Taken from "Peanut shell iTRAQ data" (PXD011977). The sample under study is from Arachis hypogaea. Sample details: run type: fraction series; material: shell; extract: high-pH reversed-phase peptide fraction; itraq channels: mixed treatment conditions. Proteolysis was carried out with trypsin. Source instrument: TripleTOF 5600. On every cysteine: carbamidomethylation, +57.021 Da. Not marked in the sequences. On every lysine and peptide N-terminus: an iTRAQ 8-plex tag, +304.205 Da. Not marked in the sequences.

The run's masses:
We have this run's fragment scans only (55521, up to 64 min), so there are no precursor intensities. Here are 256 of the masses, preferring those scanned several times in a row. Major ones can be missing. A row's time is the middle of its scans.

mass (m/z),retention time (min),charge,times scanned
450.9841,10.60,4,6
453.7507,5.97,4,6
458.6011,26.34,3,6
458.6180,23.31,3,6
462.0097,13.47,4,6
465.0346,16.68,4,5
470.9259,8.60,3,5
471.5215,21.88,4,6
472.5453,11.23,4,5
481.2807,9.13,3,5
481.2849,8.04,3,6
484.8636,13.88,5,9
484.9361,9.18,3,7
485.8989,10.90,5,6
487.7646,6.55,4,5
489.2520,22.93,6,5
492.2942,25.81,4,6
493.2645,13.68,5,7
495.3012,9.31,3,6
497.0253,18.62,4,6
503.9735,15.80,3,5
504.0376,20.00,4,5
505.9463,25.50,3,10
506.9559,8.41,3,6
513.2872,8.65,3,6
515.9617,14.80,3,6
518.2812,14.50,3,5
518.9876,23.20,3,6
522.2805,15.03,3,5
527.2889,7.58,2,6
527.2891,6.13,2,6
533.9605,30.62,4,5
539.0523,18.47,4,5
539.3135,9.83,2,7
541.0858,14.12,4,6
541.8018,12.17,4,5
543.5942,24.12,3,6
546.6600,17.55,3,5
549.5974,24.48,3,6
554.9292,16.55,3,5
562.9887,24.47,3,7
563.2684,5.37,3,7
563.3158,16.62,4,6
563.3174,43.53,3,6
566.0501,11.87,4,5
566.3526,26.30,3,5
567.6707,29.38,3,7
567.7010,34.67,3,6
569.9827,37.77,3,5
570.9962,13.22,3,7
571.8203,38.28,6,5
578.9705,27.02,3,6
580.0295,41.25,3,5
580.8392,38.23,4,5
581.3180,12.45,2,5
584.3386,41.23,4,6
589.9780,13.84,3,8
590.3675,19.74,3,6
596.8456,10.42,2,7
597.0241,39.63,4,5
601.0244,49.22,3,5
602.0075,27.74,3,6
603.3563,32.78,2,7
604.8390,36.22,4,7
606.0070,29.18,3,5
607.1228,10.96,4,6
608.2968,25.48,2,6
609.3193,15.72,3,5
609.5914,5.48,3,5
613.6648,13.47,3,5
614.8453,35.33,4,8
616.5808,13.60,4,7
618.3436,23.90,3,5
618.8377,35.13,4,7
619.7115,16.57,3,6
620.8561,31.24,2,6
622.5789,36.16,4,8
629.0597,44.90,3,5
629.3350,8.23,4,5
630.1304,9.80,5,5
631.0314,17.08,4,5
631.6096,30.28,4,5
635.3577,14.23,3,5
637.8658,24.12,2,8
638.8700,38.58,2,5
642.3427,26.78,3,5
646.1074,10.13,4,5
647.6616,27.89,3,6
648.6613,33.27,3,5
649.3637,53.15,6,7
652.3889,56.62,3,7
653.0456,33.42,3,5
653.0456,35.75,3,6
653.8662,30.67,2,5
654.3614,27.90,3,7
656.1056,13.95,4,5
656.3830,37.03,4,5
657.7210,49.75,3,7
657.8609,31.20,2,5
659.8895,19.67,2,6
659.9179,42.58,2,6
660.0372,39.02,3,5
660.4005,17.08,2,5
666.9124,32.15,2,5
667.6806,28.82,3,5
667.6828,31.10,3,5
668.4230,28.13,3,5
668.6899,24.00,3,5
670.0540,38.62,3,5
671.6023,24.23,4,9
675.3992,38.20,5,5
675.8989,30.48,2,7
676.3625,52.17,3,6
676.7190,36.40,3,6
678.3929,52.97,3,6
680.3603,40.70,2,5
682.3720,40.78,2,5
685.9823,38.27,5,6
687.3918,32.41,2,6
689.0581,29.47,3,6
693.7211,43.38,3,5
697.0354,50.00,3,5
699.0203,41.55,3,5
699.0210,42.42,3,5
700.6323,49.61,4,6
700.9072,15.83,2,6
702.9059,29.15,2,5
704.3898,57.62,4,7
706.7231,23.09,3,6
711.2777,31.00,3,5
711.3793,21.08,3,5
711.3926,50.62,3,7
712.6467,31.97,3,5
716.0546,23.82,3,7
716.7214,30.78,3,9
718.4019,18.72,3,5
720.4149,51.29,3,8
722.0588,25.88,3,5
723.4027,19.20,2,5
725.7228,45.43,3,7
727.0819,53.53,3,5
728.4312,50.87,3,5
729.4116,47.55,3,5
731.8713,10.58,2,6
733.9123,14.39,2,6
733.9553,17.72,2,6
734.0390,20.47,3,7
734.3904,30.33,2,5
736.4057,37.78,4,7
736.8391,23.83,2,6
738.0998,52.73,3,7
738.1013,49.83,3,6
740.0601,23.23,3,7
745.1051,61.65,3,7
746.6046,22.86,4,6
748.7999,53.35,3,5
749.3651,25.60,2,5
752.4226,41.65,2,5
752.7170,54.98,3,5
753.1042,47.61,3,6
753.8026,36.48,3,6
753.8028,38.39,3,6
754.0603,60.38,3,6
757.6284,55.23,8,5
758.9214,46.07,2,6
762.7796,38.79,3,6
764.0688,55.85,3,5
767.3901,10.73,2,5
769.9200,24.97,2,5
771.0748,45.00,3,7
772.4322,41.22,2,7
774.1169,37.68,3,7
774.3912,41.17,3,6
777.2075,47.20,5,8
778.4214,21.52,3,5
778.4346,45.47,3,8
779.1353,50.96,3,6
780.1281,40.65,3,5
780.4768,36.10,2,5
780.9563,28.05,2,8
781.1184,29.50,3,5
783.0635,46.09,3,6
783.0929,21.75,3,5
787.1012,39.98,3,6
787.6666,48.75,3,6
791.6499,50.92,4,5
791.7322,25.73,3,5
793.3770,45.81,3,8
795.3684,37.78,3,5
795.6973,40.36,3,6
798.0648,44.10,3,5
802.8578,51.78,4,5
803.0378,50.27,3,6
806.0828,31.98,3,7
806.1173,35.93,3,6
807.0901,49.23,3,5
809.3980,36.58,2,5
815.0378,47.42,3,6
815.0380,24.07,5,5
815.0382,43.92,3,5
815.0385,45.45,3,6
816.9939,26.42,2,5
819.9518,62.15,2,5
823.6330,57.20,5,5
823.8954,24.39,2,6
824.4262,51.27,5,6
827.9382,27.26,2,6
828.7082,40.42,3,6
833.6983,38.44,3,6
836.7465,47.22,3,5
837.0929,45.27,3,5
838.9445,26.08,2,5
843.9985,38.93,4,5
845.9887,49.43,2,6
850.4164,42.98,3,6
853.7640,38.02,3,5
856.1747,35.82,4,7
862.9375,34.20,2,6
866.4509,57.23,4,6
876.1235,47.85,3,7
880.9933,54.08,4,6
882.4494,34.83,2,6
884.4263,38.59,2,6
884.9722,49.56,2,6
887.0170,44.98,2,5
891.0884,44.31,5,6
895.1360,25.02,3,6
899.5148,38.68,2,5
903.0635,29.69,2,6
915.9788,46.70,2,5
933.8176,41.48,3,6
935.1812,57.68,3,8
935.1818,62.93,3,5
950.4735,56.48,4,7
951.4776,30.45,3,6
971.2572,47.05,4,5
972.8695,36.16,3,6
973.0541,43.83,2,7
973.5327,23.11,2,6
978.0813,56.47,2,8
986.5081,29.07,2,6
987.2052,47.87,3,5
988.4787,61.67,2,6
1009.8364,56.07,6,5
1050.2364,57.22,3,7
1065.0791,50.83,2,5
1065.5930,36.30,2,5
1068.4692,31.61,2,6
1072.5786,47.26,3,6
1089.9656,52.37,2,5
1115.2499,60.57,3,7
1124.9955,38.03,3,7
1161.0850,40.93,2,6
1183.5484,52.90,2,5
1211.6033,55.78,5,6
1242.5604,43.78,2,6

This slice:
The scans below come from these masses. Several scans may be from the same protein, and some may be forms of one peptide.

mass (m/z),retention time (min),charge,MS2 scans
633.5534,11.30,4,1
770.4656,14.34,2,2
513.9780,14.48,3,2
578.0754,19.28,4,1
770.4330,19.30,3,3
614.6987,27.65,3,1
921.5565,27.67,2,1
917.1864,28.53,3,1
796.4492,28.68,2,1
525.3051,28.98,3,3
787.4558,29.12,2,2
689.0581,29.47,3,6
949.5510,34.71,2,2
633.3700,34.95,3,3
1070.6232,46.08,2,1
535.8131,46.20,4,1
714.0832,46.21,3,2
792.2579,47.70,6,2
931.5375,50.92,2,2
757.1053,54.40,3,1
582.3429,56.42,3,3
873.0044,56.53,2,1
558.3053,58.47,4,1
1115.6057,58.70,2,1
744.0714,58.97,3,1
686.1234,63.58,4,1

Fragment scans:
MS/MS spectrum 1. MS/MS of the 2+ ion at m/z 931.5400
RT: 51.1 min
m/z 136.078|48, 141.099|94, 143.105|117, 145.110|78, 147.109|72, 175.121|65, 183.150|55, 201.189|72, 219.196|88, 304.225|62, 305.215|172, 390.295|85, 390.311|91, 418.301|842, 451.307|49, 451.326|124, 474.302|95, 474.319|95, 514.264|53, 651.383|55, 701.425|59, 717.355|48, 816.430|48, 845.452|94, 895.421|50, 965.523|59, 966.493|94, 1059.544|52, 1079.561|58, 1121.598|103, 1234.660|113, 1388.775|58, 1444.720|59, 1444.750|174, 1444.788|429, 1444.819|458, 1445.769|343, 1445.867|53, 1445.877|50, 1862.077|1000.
Peak identities: 175.121 = y1, 305.215 = cleaved tag, 390.295 = a1, 418.301 = b1, 474.302 = y4, 845.452 = y8, 1234.660 = y11, 1388.775 = b10, 1444.788 = y13, 1862.077 = parent
Peptide: IPLLFEQGADVVTR [0.90]

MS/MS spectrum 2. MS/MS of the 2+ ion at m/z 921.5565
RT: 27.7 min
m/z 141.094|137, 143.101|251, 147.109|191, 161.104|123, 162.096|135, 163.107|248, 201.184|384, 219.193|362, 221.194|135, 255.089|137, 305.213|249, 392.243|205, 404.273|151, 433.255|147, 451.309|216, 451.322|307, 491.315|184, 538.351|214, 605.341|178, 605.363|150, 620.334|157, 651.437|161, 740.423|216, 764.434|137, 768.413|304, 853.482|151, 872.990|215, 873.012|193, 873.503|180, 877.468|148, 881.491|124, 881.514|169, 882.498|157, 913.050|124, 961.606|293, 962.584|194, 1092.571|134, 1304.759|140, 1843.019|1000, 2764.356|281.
Peak identities: 305.213 = cleaved tag, 392.243 = b1, 451.322 = y1, 491.315 = b2, 538.351 = y2, 605.363 = b3, 651.437 = y3, 740.423 = a4, 768.413 = b4, 881.514 = b5, 913.050 = parent-NH3²⁺, 961.606 = y6, 1304.759 = b9
Peptide: SVNYLPNVLSK [0.99]

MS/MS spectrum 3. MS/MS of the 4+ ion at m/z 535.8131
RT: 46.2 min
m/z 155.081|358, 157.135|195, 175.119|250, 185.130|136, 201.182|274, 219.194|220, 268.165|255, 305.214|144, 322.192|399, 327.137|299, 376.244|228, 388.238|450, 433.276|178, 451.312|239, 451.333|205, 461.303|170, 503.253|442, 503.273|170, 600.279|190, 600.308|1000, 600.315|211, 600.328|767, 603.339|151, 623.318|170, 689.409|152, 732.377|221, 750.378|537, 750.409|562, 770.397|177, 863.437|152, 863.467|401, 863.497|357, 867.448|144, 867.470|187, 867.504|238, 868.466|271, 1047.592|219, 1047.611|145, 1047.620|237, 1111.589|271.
Peak identities: 175.119 = y1, 268.165 = LPG internal, 305.214 = cleaved tag, 376.244 = b1, 433.276 = b2, 503.253 = y4, 600.308 = y5, 603.339 = b4-H2O, 732.377 = b5-H2O, 863.467 = b6, 867.470 = y8, 1047.592 = b8
Peptide: AGTSEIIAILPGIPDNVR [0.90]

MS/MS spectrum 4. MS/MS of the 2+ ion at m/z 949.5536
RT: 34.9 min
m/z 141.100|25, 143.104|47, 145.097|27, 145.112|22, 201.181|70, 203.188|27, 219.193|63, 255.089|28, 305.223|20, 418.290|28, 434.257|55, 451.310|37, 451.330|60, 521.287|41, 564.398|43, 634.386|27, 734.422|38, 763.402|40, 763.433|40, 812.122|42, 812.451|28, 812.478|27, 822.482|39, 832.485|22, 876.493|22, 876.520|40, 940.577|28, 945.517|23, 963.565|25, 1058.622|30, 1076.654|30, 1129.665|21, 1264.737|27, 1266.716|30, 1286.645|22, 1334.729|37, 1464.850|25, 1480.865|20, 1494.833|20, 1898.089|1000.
Peak identities: 434.257 = b1, 451.310 = y1, 521.287 = b2, 564.398 = y2, 763.402 = b4, 822.482 = y4, 876.493 = b5, 945.517 = b6-H2O, 1058.622 = b7-H2O, 1264.737 = y8, 1464.850 = y10, 1898.089 = parent
Peptide: ESIELSIEELK [0.99]

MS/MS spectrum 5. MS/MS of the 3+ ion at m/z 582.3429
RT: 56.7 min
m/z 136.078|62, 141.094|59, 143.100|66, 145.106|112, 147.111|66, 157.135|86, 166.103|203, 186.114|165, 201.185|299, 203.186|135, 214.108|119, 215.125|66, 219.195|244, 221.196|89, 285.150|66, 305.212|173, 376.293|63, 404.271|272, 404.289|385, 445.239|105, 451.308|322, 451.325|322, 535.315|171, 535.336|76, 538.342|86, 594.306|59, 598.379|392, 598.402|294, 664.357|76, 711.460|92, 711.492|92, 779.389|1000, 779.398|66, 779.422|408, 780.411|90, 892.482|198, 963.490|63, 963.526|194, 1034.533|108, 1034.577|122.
Peak identities: 305.212 = cleaved tag, 376.293 = a1, 404.289 = b1, 451.325 = y1, 535.315 = b2, 598.379 = y2, 664.357 = b3, 711.460 = y3, 779.389 = b4, 892.482 = b5, 963.526 = b6, 1034.533 = b7
Peptide: VMEDIAAIFK [0.99]

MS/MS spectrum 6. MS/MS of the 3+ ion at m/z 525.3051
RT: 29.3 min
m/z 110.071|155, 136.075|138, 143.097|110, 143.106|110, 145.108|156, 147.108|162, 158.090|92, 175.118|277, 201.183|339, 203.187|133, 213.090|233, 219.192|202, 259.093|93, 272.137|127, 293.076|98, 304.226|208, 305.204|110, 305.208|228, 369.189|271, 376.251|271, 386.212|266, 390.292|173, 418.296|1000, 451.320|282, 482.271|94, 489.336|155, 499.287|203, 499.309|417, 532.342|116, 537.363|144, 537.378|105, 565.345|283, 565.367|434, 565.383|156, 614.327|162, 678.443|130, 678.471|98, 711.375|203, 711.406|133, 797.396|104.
Peak identities: 158.090 = y1-NH3, 175.118 = y1, 272.137 = y2-NH3, 369.189 = y3-NH3, 386.212 = y3, 418.296 = b1, 482.271 = y4-NH3, 499.309 = y4, 537.363 = a2, 565.367 = b2, 614.327 = y5, 678.443 = b3, 711.375 = y6
Peptide: LFLANPDLPNR [0.99]

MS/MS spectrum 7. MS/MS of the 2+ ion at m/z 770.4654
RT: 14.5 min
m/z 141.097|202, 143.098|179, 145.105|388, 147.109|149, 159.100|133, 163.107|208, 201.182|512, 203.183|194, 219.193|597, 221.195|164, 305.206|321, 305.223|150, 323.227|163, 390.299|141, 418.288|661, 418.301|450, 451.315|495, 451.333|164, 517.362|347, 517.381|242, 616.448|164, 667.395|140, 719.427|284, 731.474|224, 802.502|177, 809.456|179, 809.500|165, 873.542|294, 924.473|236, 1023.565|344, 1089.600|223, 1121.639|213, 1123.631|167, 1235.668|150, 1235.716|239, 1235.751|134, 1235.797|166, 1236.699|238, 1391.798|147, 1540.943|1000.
Peak identities: 390.299 = a1, 418.301 = b1, 451.315 = y1, 517.362 = b2, 667.395 = y3, 731.474 = b4, 802.502 = b5, 809.456 = y5, 873.542 = b6, 1023.565 = y7, 1089.600 = b8
Peptide: LVVDAATDK [0.99]

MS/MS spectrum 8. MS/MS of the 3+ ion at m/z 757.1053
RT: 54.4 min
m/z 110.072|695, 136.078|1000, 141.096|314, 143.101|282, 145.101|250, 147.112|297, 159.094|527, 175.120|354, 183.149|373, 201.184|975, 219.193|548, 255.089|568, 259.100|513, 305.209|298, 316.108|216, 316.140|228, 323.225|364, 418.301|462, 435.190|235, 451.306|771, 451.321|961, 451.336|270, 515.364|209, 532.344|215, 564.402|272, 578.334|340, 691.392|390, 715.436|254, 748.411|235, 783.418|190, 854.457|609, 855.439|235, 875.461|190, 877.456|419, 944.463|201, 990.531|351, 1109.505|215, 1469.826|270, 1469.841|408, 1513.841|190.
Peak identities: 136.078 = imm Y, 451.321 = y1, 564.402 = y2, 691.392 = b4, 854.457 = b5
Peptide: TGDLYIADAYFGLLK with an M+1 precursor [0.60]

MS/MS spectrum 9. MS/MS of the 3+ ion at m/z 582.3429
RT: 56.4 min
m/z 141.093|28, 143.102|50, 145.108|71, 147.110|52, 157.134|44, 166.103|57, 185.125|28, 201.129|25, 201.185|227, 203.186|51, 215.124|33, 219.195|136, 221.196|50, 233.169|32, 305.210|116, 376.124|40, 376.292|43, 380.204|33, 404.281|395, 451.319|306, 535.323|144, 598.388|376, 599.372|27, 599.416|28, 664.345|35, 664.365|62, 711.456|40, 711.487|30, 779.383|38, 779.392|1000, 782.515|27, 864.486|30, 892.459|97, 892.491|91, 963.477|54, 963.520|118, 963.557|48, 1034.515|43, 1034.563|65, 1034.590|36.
The same precursor as scan 5 and at about the same time. The peaks in common include that scan's b1, b2, b3, b4, b5, b6, y1 and y2.
Peak identities: 376.292 = a1, 404.281 = b1, 451.319 = y1, 535.323 = b2, 598.388 = y2, 664.365 = b3, 779.392 = b4, 782.515 = y4, 864.486 = a5, 892.491 = b5, 963.520 = b6, 1034.563 = b7
Peptide: VMEDIAAIFK [0.99]

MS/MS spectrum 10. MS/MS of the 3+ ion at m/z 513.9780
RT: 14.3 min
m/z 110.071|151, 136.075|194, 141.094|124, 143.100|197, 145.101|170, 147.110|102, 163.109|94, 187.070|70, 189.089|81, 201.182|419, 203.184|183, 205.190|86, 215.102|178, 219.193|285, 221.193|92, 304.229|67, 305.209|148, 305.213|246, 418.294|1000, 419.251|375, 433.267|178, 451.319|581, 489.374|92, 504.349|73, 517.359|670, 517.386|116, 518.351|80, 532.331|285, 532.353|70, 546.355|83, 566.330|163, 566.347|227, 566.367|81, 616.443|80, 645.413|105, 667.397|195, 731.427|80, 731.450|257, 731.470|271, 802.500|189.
The same neutral mass as scan 7, at another charge and at about the same time. The peaks in common include scan 7's b1, b2, b4, b5, y1 and y3.
Peak identities: 215.102 = VD internal, 305.213 = cleaved tag, 418.294 = b1, 451.319 = y1, 489.374 = a2, 517.359 = b2, 566.347 = y2, 616.443 = b3, 667.397 = y3, 731.470 = b4, 802.500 = b5
Peptide: LVVDAATDK [0.99]

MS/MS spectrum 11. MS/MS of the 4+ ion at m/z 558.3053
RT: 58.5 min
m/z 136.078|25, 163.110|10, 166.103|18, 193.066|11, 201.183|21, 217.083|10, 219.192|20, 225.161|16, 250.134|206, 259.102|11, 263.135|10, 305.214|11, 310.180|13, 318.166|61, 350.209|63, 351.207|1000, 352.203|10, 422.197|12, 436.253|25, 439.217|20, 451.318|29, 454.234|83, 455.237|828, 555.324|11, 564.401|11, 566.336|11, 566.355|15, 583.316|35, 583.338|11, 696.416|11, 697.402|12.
Peak identities: 136.078 = imm Y, 305.214 = cleaved tag, 436.253 = b1, 451.318 = y1, 555.324 = a2, 566.336 = y2, 583.316 = b2, 696.416 = b3
Peptide: MFLLSEFTYDLDK [0.75]

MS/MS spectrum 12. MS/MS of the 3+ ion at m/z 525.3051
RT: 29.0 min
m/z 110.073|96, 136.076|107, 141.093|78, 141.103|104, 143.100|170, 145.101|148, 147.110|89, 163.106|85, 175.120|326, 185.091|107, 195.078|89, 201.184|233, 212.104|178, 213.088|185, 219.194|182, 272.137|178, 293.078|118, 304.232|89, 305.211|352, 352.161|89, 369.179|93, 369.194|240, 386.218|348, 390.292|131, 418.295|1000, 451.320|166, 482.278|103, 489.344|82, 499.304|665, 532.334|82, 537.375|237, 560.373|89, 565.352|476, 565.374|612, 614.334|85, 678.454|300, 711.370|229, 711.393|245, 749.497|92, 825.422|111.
Same precursor as scan 6 and at about the same time. The peaks in common include that scan's b1, b2, b3, y1, y3, y4, y5 and y6.
Peak identities: 175.120 = y1, 212.104 = NP internal, 213.088 = PD internal, 272.137 = y2-NH3, 369.194 = y3-NH3, 386.218 = y3, 418.295 = b1, 482.278 = y4-NH3, 499.304 = y4, 537.375 = a2, 565.374 = b2, 614.334 = y5, 678.454 = b3, 711.370 = y6, 749.497 = b4, 825.422 = y7
Peptide: LFLANPDLPNR [0.99]

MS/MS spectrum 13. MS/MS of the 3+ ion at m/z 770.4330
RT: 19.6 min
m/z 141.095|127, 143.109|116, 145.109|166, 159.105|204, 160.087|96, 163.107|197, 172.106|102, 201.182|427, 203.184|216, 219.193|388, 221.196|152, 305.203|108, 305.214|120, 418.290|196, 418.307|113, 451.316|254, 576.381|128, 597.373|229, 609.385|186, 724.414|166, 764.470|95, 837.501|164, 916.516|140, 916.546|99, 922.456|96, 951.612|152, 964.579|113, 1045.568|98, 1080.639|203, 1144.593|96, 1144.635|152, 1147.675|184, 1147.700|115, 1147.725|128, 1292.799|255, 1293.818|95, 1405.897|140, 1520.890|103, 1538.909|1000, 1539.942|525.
Peak identities: 305.203 = y3²⁺, 305.214 = cleaved tag, 418.290 = b1, 451.316 = y1, 609.385 = y3, 724.414 = y4, 837.501 = y5, 916.516 = b6, 1144.635 = b8, 1147.675 = y8-H2O
Peptide: ITGPNEVEVTQIDGTK [0.90]

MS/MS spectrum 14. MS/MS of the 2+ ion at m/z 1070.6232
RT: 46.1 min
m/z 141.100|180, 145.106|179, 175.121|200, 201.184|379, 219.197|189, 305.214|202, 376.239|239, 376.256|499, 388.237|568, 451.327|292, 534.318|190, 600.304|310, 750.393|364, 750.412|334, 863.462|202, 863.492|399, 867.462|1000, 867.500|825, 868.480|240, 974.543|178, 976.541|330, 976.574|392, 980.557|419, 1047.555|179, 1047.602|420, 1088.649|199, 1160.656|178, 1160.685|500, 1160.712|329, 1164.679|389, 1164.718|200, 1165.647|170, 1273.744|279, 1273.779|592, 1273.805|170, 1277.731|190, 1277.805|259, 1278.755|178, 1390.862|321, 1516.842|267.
The same neutral mass as scan 3, at another charge and at about the same time. Shared peaks include scan 3's b8, y1, y5 and y8.
Peak identities: 175.121 = y1, 305.214 = cleaved tag, 376.256 = b1, 388.237 = y3, 534.318 = b3, 600.304 = y5, 750.393 = b5, 863.492 = b6, 867.462 = y8, 976.574 = b7, 980.557 = y9, 1047.602 = b8, 1160.685 = b9, 1164.679 = y11, 1273.779 = b10, 1390.862 = y13
Peptide: AGTSEIIAILPGIPDNVR [0.99]

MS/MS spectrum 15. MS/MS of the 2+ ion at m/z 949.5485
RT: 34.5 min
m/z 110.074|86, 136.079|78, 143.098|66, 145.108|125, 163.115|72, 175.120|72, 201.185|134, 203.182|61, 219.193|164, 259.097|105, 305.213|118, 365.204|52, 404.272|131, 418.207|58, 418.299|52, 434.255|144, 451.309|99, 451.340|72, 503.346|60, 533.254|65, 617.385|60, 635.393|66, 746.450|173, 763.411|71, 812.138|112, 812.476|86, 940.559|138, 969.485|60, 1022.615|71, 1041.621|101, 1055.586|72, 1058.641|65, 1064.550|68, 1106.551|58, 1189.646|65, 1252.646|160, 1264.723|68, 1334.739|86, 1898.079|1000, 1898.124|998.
The same precursor as scan 4 and at about the same time. The peaks in common include that scan's b1, b4 and y8.
Peak identities: 305.213 = cleaved tag, 434.255 = b1, 763.411 = b4, 940.559 = parent-H2O²⁺, 1022.615 = y6, 1264.723 = y8
Peptide: ESIELSIEELK [0.90]

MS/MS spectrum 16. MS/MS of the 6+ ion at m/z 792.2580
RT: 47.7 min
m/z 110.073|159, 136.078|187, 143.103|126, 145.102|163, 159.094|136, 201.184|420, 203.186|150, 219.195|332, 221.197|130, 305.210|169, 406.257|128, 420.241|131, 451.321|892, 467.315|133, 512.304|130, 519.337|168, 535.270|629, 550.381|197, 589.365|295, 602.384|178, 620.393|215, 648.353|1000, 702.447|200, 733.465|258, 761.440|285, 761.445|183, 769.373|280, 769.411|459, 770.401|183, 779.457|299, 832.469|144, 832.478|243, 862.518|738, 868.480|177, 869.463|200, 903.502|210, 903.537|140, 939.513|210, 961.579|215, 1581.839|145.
Peak identities: none
Peptide: none found

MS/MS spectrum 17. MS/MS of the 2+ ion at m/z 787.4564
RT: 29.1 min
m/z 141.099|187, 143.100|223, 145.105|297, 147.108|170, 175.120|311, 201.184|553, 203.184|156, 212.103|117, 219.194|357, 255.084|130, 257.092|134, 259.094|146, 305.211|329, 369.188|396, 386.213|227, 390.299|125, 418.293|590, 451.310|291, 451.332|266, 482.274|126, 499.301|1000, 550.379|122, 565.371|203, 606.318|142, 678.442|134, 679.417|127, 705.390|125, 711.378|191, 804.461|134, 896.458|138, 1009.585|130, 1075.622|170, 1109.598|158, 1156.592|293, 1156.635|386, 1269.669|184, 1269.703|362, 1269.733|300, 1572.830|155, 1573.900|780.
Same neutral mass as scan 6, at another charge and at about the same time. Recurring here: scan 6's b1, b2, b3, y1, y3, y4 and y6.
Peak identities: 175.120 = y1, 305.211 = cleaved tag, 369.188 = y3-NH3, 386.213 = y3, 390.299 = a1, 418.293 = b1, 482.274 = y4-NH3, 499.301 = y4, 565.371 = b2, 678.442 = b3, 711.378 = y6, 896.458 = y8, 1075.622 = b7, 1156.592 = y10, 1573.900 = parent
Peptide: LFLANPDLPNR [0.99]

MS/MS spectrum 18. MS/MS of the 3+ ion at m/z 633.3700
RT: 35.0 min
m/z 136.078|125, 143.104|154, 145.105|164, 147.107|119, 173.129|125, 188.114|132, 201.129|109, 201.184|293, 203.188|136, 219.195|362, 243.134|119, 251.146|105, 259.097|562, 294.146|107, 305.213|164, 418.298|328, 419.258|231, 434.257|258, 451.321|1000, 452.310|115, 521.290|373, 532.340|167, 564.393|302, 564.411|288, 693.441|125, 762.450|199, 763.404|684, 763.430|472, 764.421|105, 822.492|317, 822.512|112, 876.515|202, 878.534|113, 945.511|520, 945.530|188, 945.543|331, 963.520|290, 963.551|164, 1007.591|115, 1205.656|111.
The same neutral mass as scan 4, in a different charge state and at about the same time. The peaks in common include that scan's b1, b2, b4, y1, y2 and y4.
Peak identities: 243.134 = IE internal, 305.213 = cleaved tag, 434.257 = b1, 451.321 = y1, 521.290 = b2, 564.411 = y2, 693.441 = y3, 763.404 = b4, 822.492 = y4, 876.515 = b5, 945.511 = b6-H2O, 963.520 = b6, 1205.656 = b8
Peptide: ESIELSIEELK [0.99]

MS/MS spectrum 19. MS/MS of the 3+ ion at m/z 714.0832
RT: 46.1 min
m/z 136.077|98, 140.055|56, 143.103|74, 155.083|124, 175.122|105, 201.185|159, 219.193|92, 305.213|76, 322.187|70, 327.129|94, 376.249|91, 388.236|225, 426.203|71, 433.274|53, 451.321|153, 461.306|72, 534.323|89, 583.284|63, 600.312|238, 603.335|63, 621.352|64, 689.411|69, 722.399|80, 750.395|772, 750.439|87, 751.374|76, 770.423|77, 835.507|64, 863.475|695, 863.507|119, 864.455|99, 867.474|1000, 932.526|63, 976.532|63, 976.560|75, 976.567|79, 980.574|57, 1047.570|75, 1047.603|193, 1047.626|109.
The same neutral mass as scan 14, in a different charge state and at about the same time. Shared peaks include scan 14's b5, b6, b7, b8, y1, y3, y5 and y8.
Peak identities: 155.083 = PG internal, 175.122 = y1, 305.213 = cleaved tag, 327.129 = PDN internal, 376.249 = b1, 388.236 = y3, 426.203 = PDNV internal, 433.274 = b2, 534.323 = b3, 583.284 = y5-NH3, 600.312 = y5, 603.335 = b4-H2O, 621.352 = b4, 722.399 = a5, 750.395 = b5, 770.423 = y7, 863.475 = b6, 867.474 = y8, 976.560 = b7, 1047.603 = b8
Peptide: AGTSEIIAILPGIPDNVR [0.99]

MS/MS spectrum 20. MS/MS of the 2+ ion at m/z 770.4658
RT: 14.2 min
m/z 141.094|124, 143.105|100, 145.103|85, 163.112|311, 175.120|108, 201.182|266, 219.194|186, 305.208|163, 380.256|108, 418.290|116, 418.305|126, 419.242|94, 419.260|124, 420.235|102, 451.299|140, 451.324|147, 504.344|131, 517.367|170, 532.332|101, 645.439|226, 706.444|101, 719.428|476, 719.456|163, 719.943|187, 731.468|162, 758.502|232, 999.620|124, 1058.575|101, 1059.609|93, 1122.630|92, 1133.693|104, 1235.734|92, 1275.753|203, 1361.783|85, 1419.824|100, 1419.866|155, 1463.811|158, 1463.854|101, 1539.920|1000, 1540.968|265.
The same precursor as scan 7 and at about the same time. Recurring here: scan 7's b1, b2, b4 and y1.
Peak identities: 418.290 = b1, 451.324 = y1, 517.367 = b2, 731.468 = b4, 1122.630 = y8, 1539.920 = parent
Peptide: LVVDAATDK [0.90]

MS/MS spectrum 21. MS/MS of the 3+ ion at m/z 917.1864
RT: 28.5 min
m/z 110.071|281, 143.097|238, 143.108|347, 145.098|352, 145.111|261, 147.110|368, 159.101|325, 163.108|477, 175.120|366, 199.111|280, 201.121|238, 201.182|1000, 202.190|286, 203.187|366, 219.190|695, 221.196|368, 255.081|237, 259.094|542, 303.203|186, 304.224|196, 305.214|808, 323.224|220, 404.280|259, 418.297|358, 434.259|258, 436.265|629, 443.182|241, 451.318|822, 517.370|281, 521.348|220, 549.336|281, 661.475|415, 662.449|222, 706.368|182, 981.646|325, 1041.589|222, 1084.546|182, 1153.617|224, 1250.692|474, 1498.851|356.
Peak identities: 305.214 = cleaved tag, 451.318 = y1, 521.348 = a2, 549.336 = b2, 981.646 = b3, 1084.546 = b14-NH3²⁺, 1153.617 = y7, 1250.692 = y8, 1498.851 = b8
Peptide: MLKPSFGEPGQCFPLK with an M+1 precursor [0.75]

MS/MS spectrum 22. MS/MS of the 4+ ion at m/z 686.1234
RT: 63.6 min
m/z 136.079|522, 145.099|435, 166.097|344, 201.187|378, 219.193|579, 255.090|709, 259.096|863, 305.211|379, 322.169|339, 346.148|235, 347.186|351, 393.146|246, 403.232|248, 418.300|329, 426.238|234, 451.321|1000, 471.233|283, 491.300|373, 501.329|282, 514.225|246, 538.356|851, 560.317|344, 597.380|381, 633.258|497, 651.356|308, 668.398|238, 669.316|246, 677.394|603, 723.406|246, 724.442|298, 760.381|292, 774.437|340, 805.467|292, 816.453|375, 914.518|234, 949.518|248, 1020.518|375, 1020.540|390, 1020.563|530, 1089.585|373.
Peak identities: 136.079 = imm Y, 451.321 = y1, 491.300 = b1, 538.356 = y2, 560.317 = b2-H2O, 677.394 = b3, 724.442 = y4, 805.467 = b4, 949.518 = b6, 1020.540 = b7, 1089.585 = y7
Peptide: WSVQSGAIATAYISYDSVSK [0.90]

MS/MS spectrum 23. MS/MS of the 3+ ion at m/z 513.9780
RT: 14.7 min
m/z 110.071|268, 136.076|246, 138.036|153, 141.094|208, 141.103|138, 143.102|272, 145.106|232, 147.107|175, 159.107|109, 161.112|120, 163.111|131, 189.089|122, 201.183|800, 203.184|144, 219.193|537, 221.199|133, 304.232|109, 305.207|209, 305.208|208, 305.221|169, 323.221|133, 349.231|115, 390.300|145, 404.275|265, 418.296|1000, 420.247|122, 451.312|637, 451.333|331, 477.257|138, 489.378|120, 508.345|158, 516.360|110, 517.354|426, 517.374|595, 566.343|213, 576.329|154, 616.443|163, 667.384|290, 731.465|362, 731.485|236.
Same precursor as scan 10 and at about the same time. The peaks in common include that scan's b1, b3, b4, y1, y2 and y3.
Peak identities: 390.300 = a1, 418.296 = b1, 451.312 = y1, 489.378 = a2, 517.374 = b2, 566.343 = y2, 616.443 = b3, 667.384 = y3, 731.465 = b4
Peptide: LVVDAATDK [0.99]

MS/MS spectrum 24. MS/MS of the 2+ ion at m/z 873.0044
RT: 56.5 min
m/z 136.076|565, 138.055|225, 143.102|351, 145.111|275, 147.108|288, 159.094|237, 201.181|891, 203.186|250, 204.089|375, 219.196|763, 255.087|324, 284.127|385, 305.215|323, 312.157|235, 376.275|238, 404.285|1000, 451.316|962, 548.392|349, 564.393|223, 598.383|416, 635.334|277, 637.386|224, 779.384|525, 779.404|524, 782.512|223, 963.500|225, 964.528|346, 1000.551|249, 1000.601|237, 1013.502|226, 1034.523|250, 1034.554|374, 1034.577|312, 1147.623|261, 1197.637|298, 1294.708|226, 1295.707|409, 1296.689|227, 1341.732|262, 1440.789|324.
Same neutral mass as scan 5, in a different charge state and at about the same time. Shared peaks include scan 5's b1, b4, b7, y1 and y2.
Peak identities: 404.285 = b1, 451.316 = y1, 598.383 = y2, 779.384 = b4, 782.512 = y4, 963.500 = b6, 1034.554 = b7, 1147.623 = b8, 1294.708 = b9, 1341.732 = y9
Peptide: VMEDIAAIFK [0.90]

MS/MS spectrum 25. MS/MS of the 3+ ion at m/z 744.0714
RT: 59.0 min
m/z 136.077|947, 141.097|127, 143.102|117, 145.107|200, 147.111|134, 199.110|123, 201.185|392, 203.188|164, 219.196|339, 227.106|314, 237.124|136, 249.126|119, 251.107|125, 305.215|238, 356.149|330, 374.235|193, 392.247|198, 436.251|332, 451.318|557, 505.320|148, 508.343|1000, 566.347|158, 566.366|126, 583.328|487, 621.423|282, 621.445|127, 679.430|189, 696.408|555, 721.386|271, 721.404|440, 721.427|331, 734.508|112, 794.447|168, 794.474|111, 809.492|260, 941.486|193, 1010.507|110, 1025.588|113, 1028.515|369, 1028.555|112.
Peak identities: 136.077 = imm Y, 305.215 = cleaved tag, 436.251 = b1, 451.318 = y1, 566.347 = y2, 583.328 = b2, 679.430 = y3, 696.408 = b3, 794.447 = y4, 809.492 = b4
Peptide: MFLLSEFTYDLDK [0.99]

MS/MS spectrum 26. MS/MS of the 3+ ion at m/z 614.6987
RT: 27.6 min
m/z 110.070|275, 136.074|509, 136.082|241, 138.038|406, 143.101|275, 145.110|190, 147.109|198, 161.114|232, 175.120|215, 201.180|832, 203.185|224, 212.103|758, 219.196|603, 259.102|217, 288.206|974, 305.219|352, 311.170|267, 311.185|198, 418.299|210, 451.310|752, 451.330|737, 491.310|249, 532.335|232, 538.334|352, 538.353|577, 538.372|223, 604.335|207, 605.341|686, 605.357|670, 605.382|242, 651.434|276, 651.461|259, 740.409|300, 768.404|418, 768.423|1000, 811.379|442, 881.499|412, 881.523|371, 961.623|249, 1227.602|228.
Same neutral mass as scan 2, in a different charge state and at about the same time. Shared peaks include that scan's b2, b3, b4, b5, y1, y2 and y3.
Peak identities: 136.074 = imm Y, 311.170 = PNV internal, 451.310 = y1, 491.310 = b2, 538.353 = y2, 605.357 = b3, 651.434 = y3, 768.423 = b4, 881.499 = b5
Peptide: SVNYLPNVLSK [0.90]

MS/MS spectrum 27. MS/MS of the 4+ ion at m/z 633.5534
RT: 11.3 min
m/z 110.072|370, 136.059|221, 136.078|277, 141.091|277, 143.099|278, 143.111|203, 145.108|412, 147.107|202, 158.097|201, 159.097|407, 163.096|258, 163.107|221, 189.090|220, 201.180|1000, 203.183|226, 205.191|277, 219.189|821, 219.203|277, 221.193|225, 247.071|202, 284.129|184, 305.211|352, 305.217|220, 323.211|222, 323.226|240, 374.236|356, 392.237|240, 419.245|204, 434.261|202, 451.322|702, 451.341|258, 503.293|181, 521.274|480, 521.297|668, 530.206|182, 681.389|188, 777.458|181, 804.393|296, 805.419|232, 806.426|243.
Peak identities: 305.211 = cleaved tag, 451.322 = y1, 521.297 = b2, 804.393 = b5
Peptide: SEPADMDTTVPTEGDDDK [0.60]

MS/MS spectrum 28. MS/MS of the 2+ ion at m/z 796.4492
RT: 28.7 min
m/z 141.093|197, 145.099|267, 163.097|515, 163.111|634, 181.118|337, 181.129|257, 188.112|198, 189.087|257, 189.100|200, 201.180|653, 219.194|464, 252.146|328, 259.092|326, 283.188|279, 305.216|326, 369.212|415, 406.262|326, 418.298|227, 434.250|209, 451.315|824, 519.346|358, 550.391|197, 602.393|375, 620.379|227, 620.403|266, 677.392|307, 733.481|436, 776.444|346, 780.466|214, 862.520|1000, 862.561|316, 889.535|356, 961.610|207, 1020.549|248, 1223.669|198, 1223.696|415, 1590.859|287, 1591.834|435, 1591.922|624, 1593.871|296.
Peak identities: 305.216 = cleaved tag, 418.298 = b1, 519.346 = b2, 733.481 = b4, 862.520 = b5
Peptide: LTTLEEVAQQR [0.99]

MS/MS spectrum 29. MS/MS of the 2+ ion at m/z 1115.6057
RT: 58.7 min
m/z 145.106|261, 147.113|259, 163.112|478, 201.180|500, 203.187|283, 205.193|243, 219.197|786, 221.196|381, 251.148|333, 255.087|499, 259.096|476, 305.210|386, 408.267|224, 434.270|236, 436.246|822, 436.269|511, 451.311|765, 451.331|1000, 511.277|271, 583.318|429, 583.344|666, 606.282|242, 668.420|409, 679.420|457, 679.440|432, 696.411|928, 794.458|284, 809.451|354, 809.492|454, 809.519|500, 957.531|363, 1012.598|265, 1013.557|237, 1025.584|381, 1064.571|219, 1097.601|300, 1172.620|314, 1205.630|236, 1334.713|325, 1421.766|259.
Same neutral mass as scan 25, in a different charge state and at about the same time. The peaks in common include that scan's b1, b2, b3, b4, y1, y3 and y4.
Peak identities: 305.210 = cleaved tag, 436.246 = b1, 451.311 = y1, 583.318 = b2, 668.420 = a3, 679.420 = y3, 696.411 = b3, 794.458 = y4, 809.492 = b4, 957.531 = y5, 1025.584 = b6, 1172.620 = b7, 1205.630 = y7
Peptide: MFLLSEFTYDLDK [0.99]

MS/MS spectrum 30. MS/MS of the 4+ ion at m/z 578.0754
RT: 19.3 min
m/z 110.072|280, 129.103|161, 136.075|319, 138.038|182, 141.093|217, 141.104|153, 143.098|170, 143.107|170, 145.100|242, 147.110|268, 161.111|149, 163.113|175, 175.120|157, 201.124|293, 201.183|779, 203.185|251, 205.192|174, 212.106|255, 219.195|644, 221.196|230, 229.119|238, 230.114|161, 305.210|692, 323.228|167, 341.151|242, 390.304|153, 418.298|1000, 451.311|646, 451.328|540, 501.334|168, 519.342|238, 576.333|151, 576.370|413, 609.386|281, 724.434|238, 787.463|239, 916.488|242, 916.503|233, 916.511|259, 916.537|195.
Same neutral mass as scan 13, in a different charge state and at about the same time. Recurring here: that scan's b1, b6, y1 and y3.
Peak identities: 305.210 = cleaved tag, 390.304 = a1, 418.298 = b1, 451.311 = y1, 501.334 = b2-H2O, 519.342 = b2, 576.370 = b3, 609.386 = y3, 787.463 = b5, 916.503 = b6
Peptide: ITGPNEVEVTQIDGTK [0.90]

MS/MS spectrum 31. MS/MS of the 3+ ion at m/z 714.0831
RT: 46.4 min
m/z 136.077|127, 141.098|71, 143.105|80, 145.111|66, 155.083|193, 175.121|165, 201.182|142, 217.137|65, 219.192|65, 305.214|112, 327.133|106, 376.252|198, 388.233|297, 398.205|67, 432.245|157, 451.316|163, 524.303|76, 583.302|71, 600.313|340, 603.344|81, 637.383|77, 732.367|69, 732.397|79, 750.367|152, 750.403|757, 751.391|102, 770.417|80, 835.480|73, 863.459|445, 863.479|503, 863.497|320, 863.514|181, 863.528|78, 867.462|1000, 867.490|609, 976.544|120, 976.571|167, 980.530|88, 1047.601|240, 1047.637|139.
Same precursor as scan 19 and at about the same time. Shared peaks include that scan's b6, b7, b8, y1, y3, y5, y7 and y8.
Peak identities: 155.083 = PG internal, 175.121 = y1, 305.214 = cleaved tag, 327.133 = PDN internal, 376.252 = b1, 388.233 = y3, 600.313 = y5, 603.344 = b4-H2O, 732.397 = b5-H2O, 750.403 = b5, 770.417 = y7, 863.479 = b6, 867.462 = y8, 976.571 = b7, 1047.601 = b8
Peptide: AGTSEIIAILPGIPDNVR [0.99]

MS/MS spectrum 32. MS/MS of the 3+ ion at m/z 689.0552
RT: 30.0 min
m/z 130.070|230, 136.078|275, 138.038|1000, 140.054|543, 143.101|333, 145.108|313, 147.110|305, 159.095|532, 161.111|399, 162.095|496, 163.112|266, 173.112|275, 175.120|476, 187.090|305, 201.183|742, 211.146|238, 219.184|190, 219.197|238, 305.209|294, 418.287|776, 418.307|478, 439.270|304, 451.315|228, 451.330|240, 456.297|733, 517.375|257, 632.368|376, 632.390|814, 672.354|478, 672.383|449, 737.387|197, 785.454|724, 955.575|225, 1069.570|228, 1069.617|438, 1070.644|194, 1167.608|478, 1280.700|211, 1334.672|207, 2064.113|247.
Peak identities: none
Peptide: no confident match

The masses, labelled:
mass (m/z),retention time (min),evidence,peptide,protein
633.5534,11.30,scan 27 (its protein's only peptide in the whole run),SEPADMDTTVPTEGDDDK (uncertain),"EF-hand domain-containing protein (A0A445D5W4), if the peptide is right (rests on one peptide)"
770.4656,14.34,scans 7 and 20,LVVDAATDK,Glutathione reductase (A0A444XR59)
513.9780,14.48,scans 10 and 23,LVVDAATDK,Glutathione reductase (A0A444XR59)
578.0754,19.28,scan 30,ITGPNEVEVTQIDGTK,Glutathione reductase (A0A444XR59)
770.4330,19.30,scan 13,ITGPNEVEVTQIDGTK,Glutathione reductase (A0A444XR59)
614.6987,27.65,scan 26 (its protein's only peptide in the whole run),SVNYLPNVLSK,Uncharacterized protein (A0A445CVP0) (rests on one peptide)
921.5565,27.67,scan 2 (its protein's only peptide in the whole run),SVNYLPNVLSK,Uncharacterized protein (A0A445CVP0) (rests on one peptide)
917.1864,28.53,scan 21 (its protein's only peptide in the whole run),MLKPSFGEPGQCFPLK with an M+1 precursor (uncertain),"SUN domain-containing protein (A0A445AZH4), if the peptide is right (rests on one peptide)"
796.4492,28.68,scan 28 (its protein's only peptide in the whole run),LTTLEEVAQQR,RNase H type-1 domain-containing protein (A0A445AME6) (rests on one peptide)
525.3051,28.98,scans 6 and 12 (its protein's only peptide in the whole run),LFLANPDLPNR,NADH:flavin oxidoreductase/NADH oxidase N-terminal domain-containing protein (A0A444YVF5) (rests on one peptide)
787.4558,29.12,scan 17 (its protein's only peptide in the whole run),LFLANPDLPNR,NADH:flavin oxidoreductase/NADH oxidase N-terminal domain-containing protein (A0A444YVF5) (rests on one peptide)
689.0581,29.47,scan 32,not assigned,-
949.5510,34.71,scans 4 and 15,ESIELSIEELK,NADH:ubiquinone reductase (non-electrogenic) (A0A445E8H6)
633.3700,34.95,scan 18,ESIELSIEELK,NADH:ubiquinone reductase (non-electrogenic) (A0A445E8H6)
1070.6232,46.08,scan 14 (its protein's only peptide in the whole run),AGTSEIIAILPGIPDNVR,Strictosidine synthase conserved region domain-containing protein (A0A445A659) (rests on one peptide)
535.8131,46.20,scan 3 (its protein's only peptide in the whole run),AGTSEIIAILPGIPDNVR,Strictosidine synthase conserved region domain-containing protein (A0A445A659) (rests on one peptide)
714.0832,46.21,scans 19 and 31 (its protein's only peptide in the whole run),AGTSEIIAILPGIPDNVR,Strictosidine synthase conserved region domain-containing protein (A0A445A659) (rests on one peptide)
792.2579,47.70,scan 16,not assigned,-
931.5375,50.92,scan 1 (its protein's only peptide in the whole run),IPLLFEQGADVVTR,TOP6B (rests on one peptide)
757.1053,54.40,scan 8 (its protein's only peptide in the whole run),TGDLYIADAYFGLLK with an M+1 precursor (uncertain),"Strictosidine synthase conserved region domain-containing protein (A0A445A659), if the peptide is right (rests on one peptide)"
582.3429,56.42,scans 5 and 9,VMEDIAAIFK,NADH:ubiquinone reductase (non-electrogenic) (A0A445E8H6)
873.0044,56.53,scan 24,VMEDIAAIFK,NADH:ubiquinone reductase (non-electrogenic) (A0A445E8H6)
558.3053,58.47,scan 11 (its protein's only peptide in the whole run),MFLLSEFTYDLDK (uncertain),"SUN domain-containing protein (A0A445AZH4), if the peptide is right (rests on one peptide)"
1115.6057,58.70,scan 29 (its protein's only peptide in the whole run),MFLLSEFTYDLDK,SUN domain-containing protein (A0A445AZH4) (rests on one peptide)
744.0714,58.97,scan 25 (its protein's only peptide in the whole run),MFLLSEFTYDLDK,SUN domain-containing protein (A0A445AZH4) (rests on one peptide)
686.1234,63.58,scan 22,WSVQSGAIATAYISYDSVSK,Legume lectin domain-containing protein (A0A445CGB9)

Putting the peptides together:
- Scans 4, 5, 9, 15, 18 and 24: 2 peptides of NADH:ubiquinone reductase (non-electrogenic) (Ahy_A02g005816, A0A445E8H6). These scans cover residues 379-388 and 443-453 of its 580 residues.
- Scans 7, 10, 13, 20, 23 and 30: 2 peptides of Glutathione reductase (Ahy_B09g098364, A0A444XR59). These scans cover residues 146-161 and 424-432 of its 497 residues.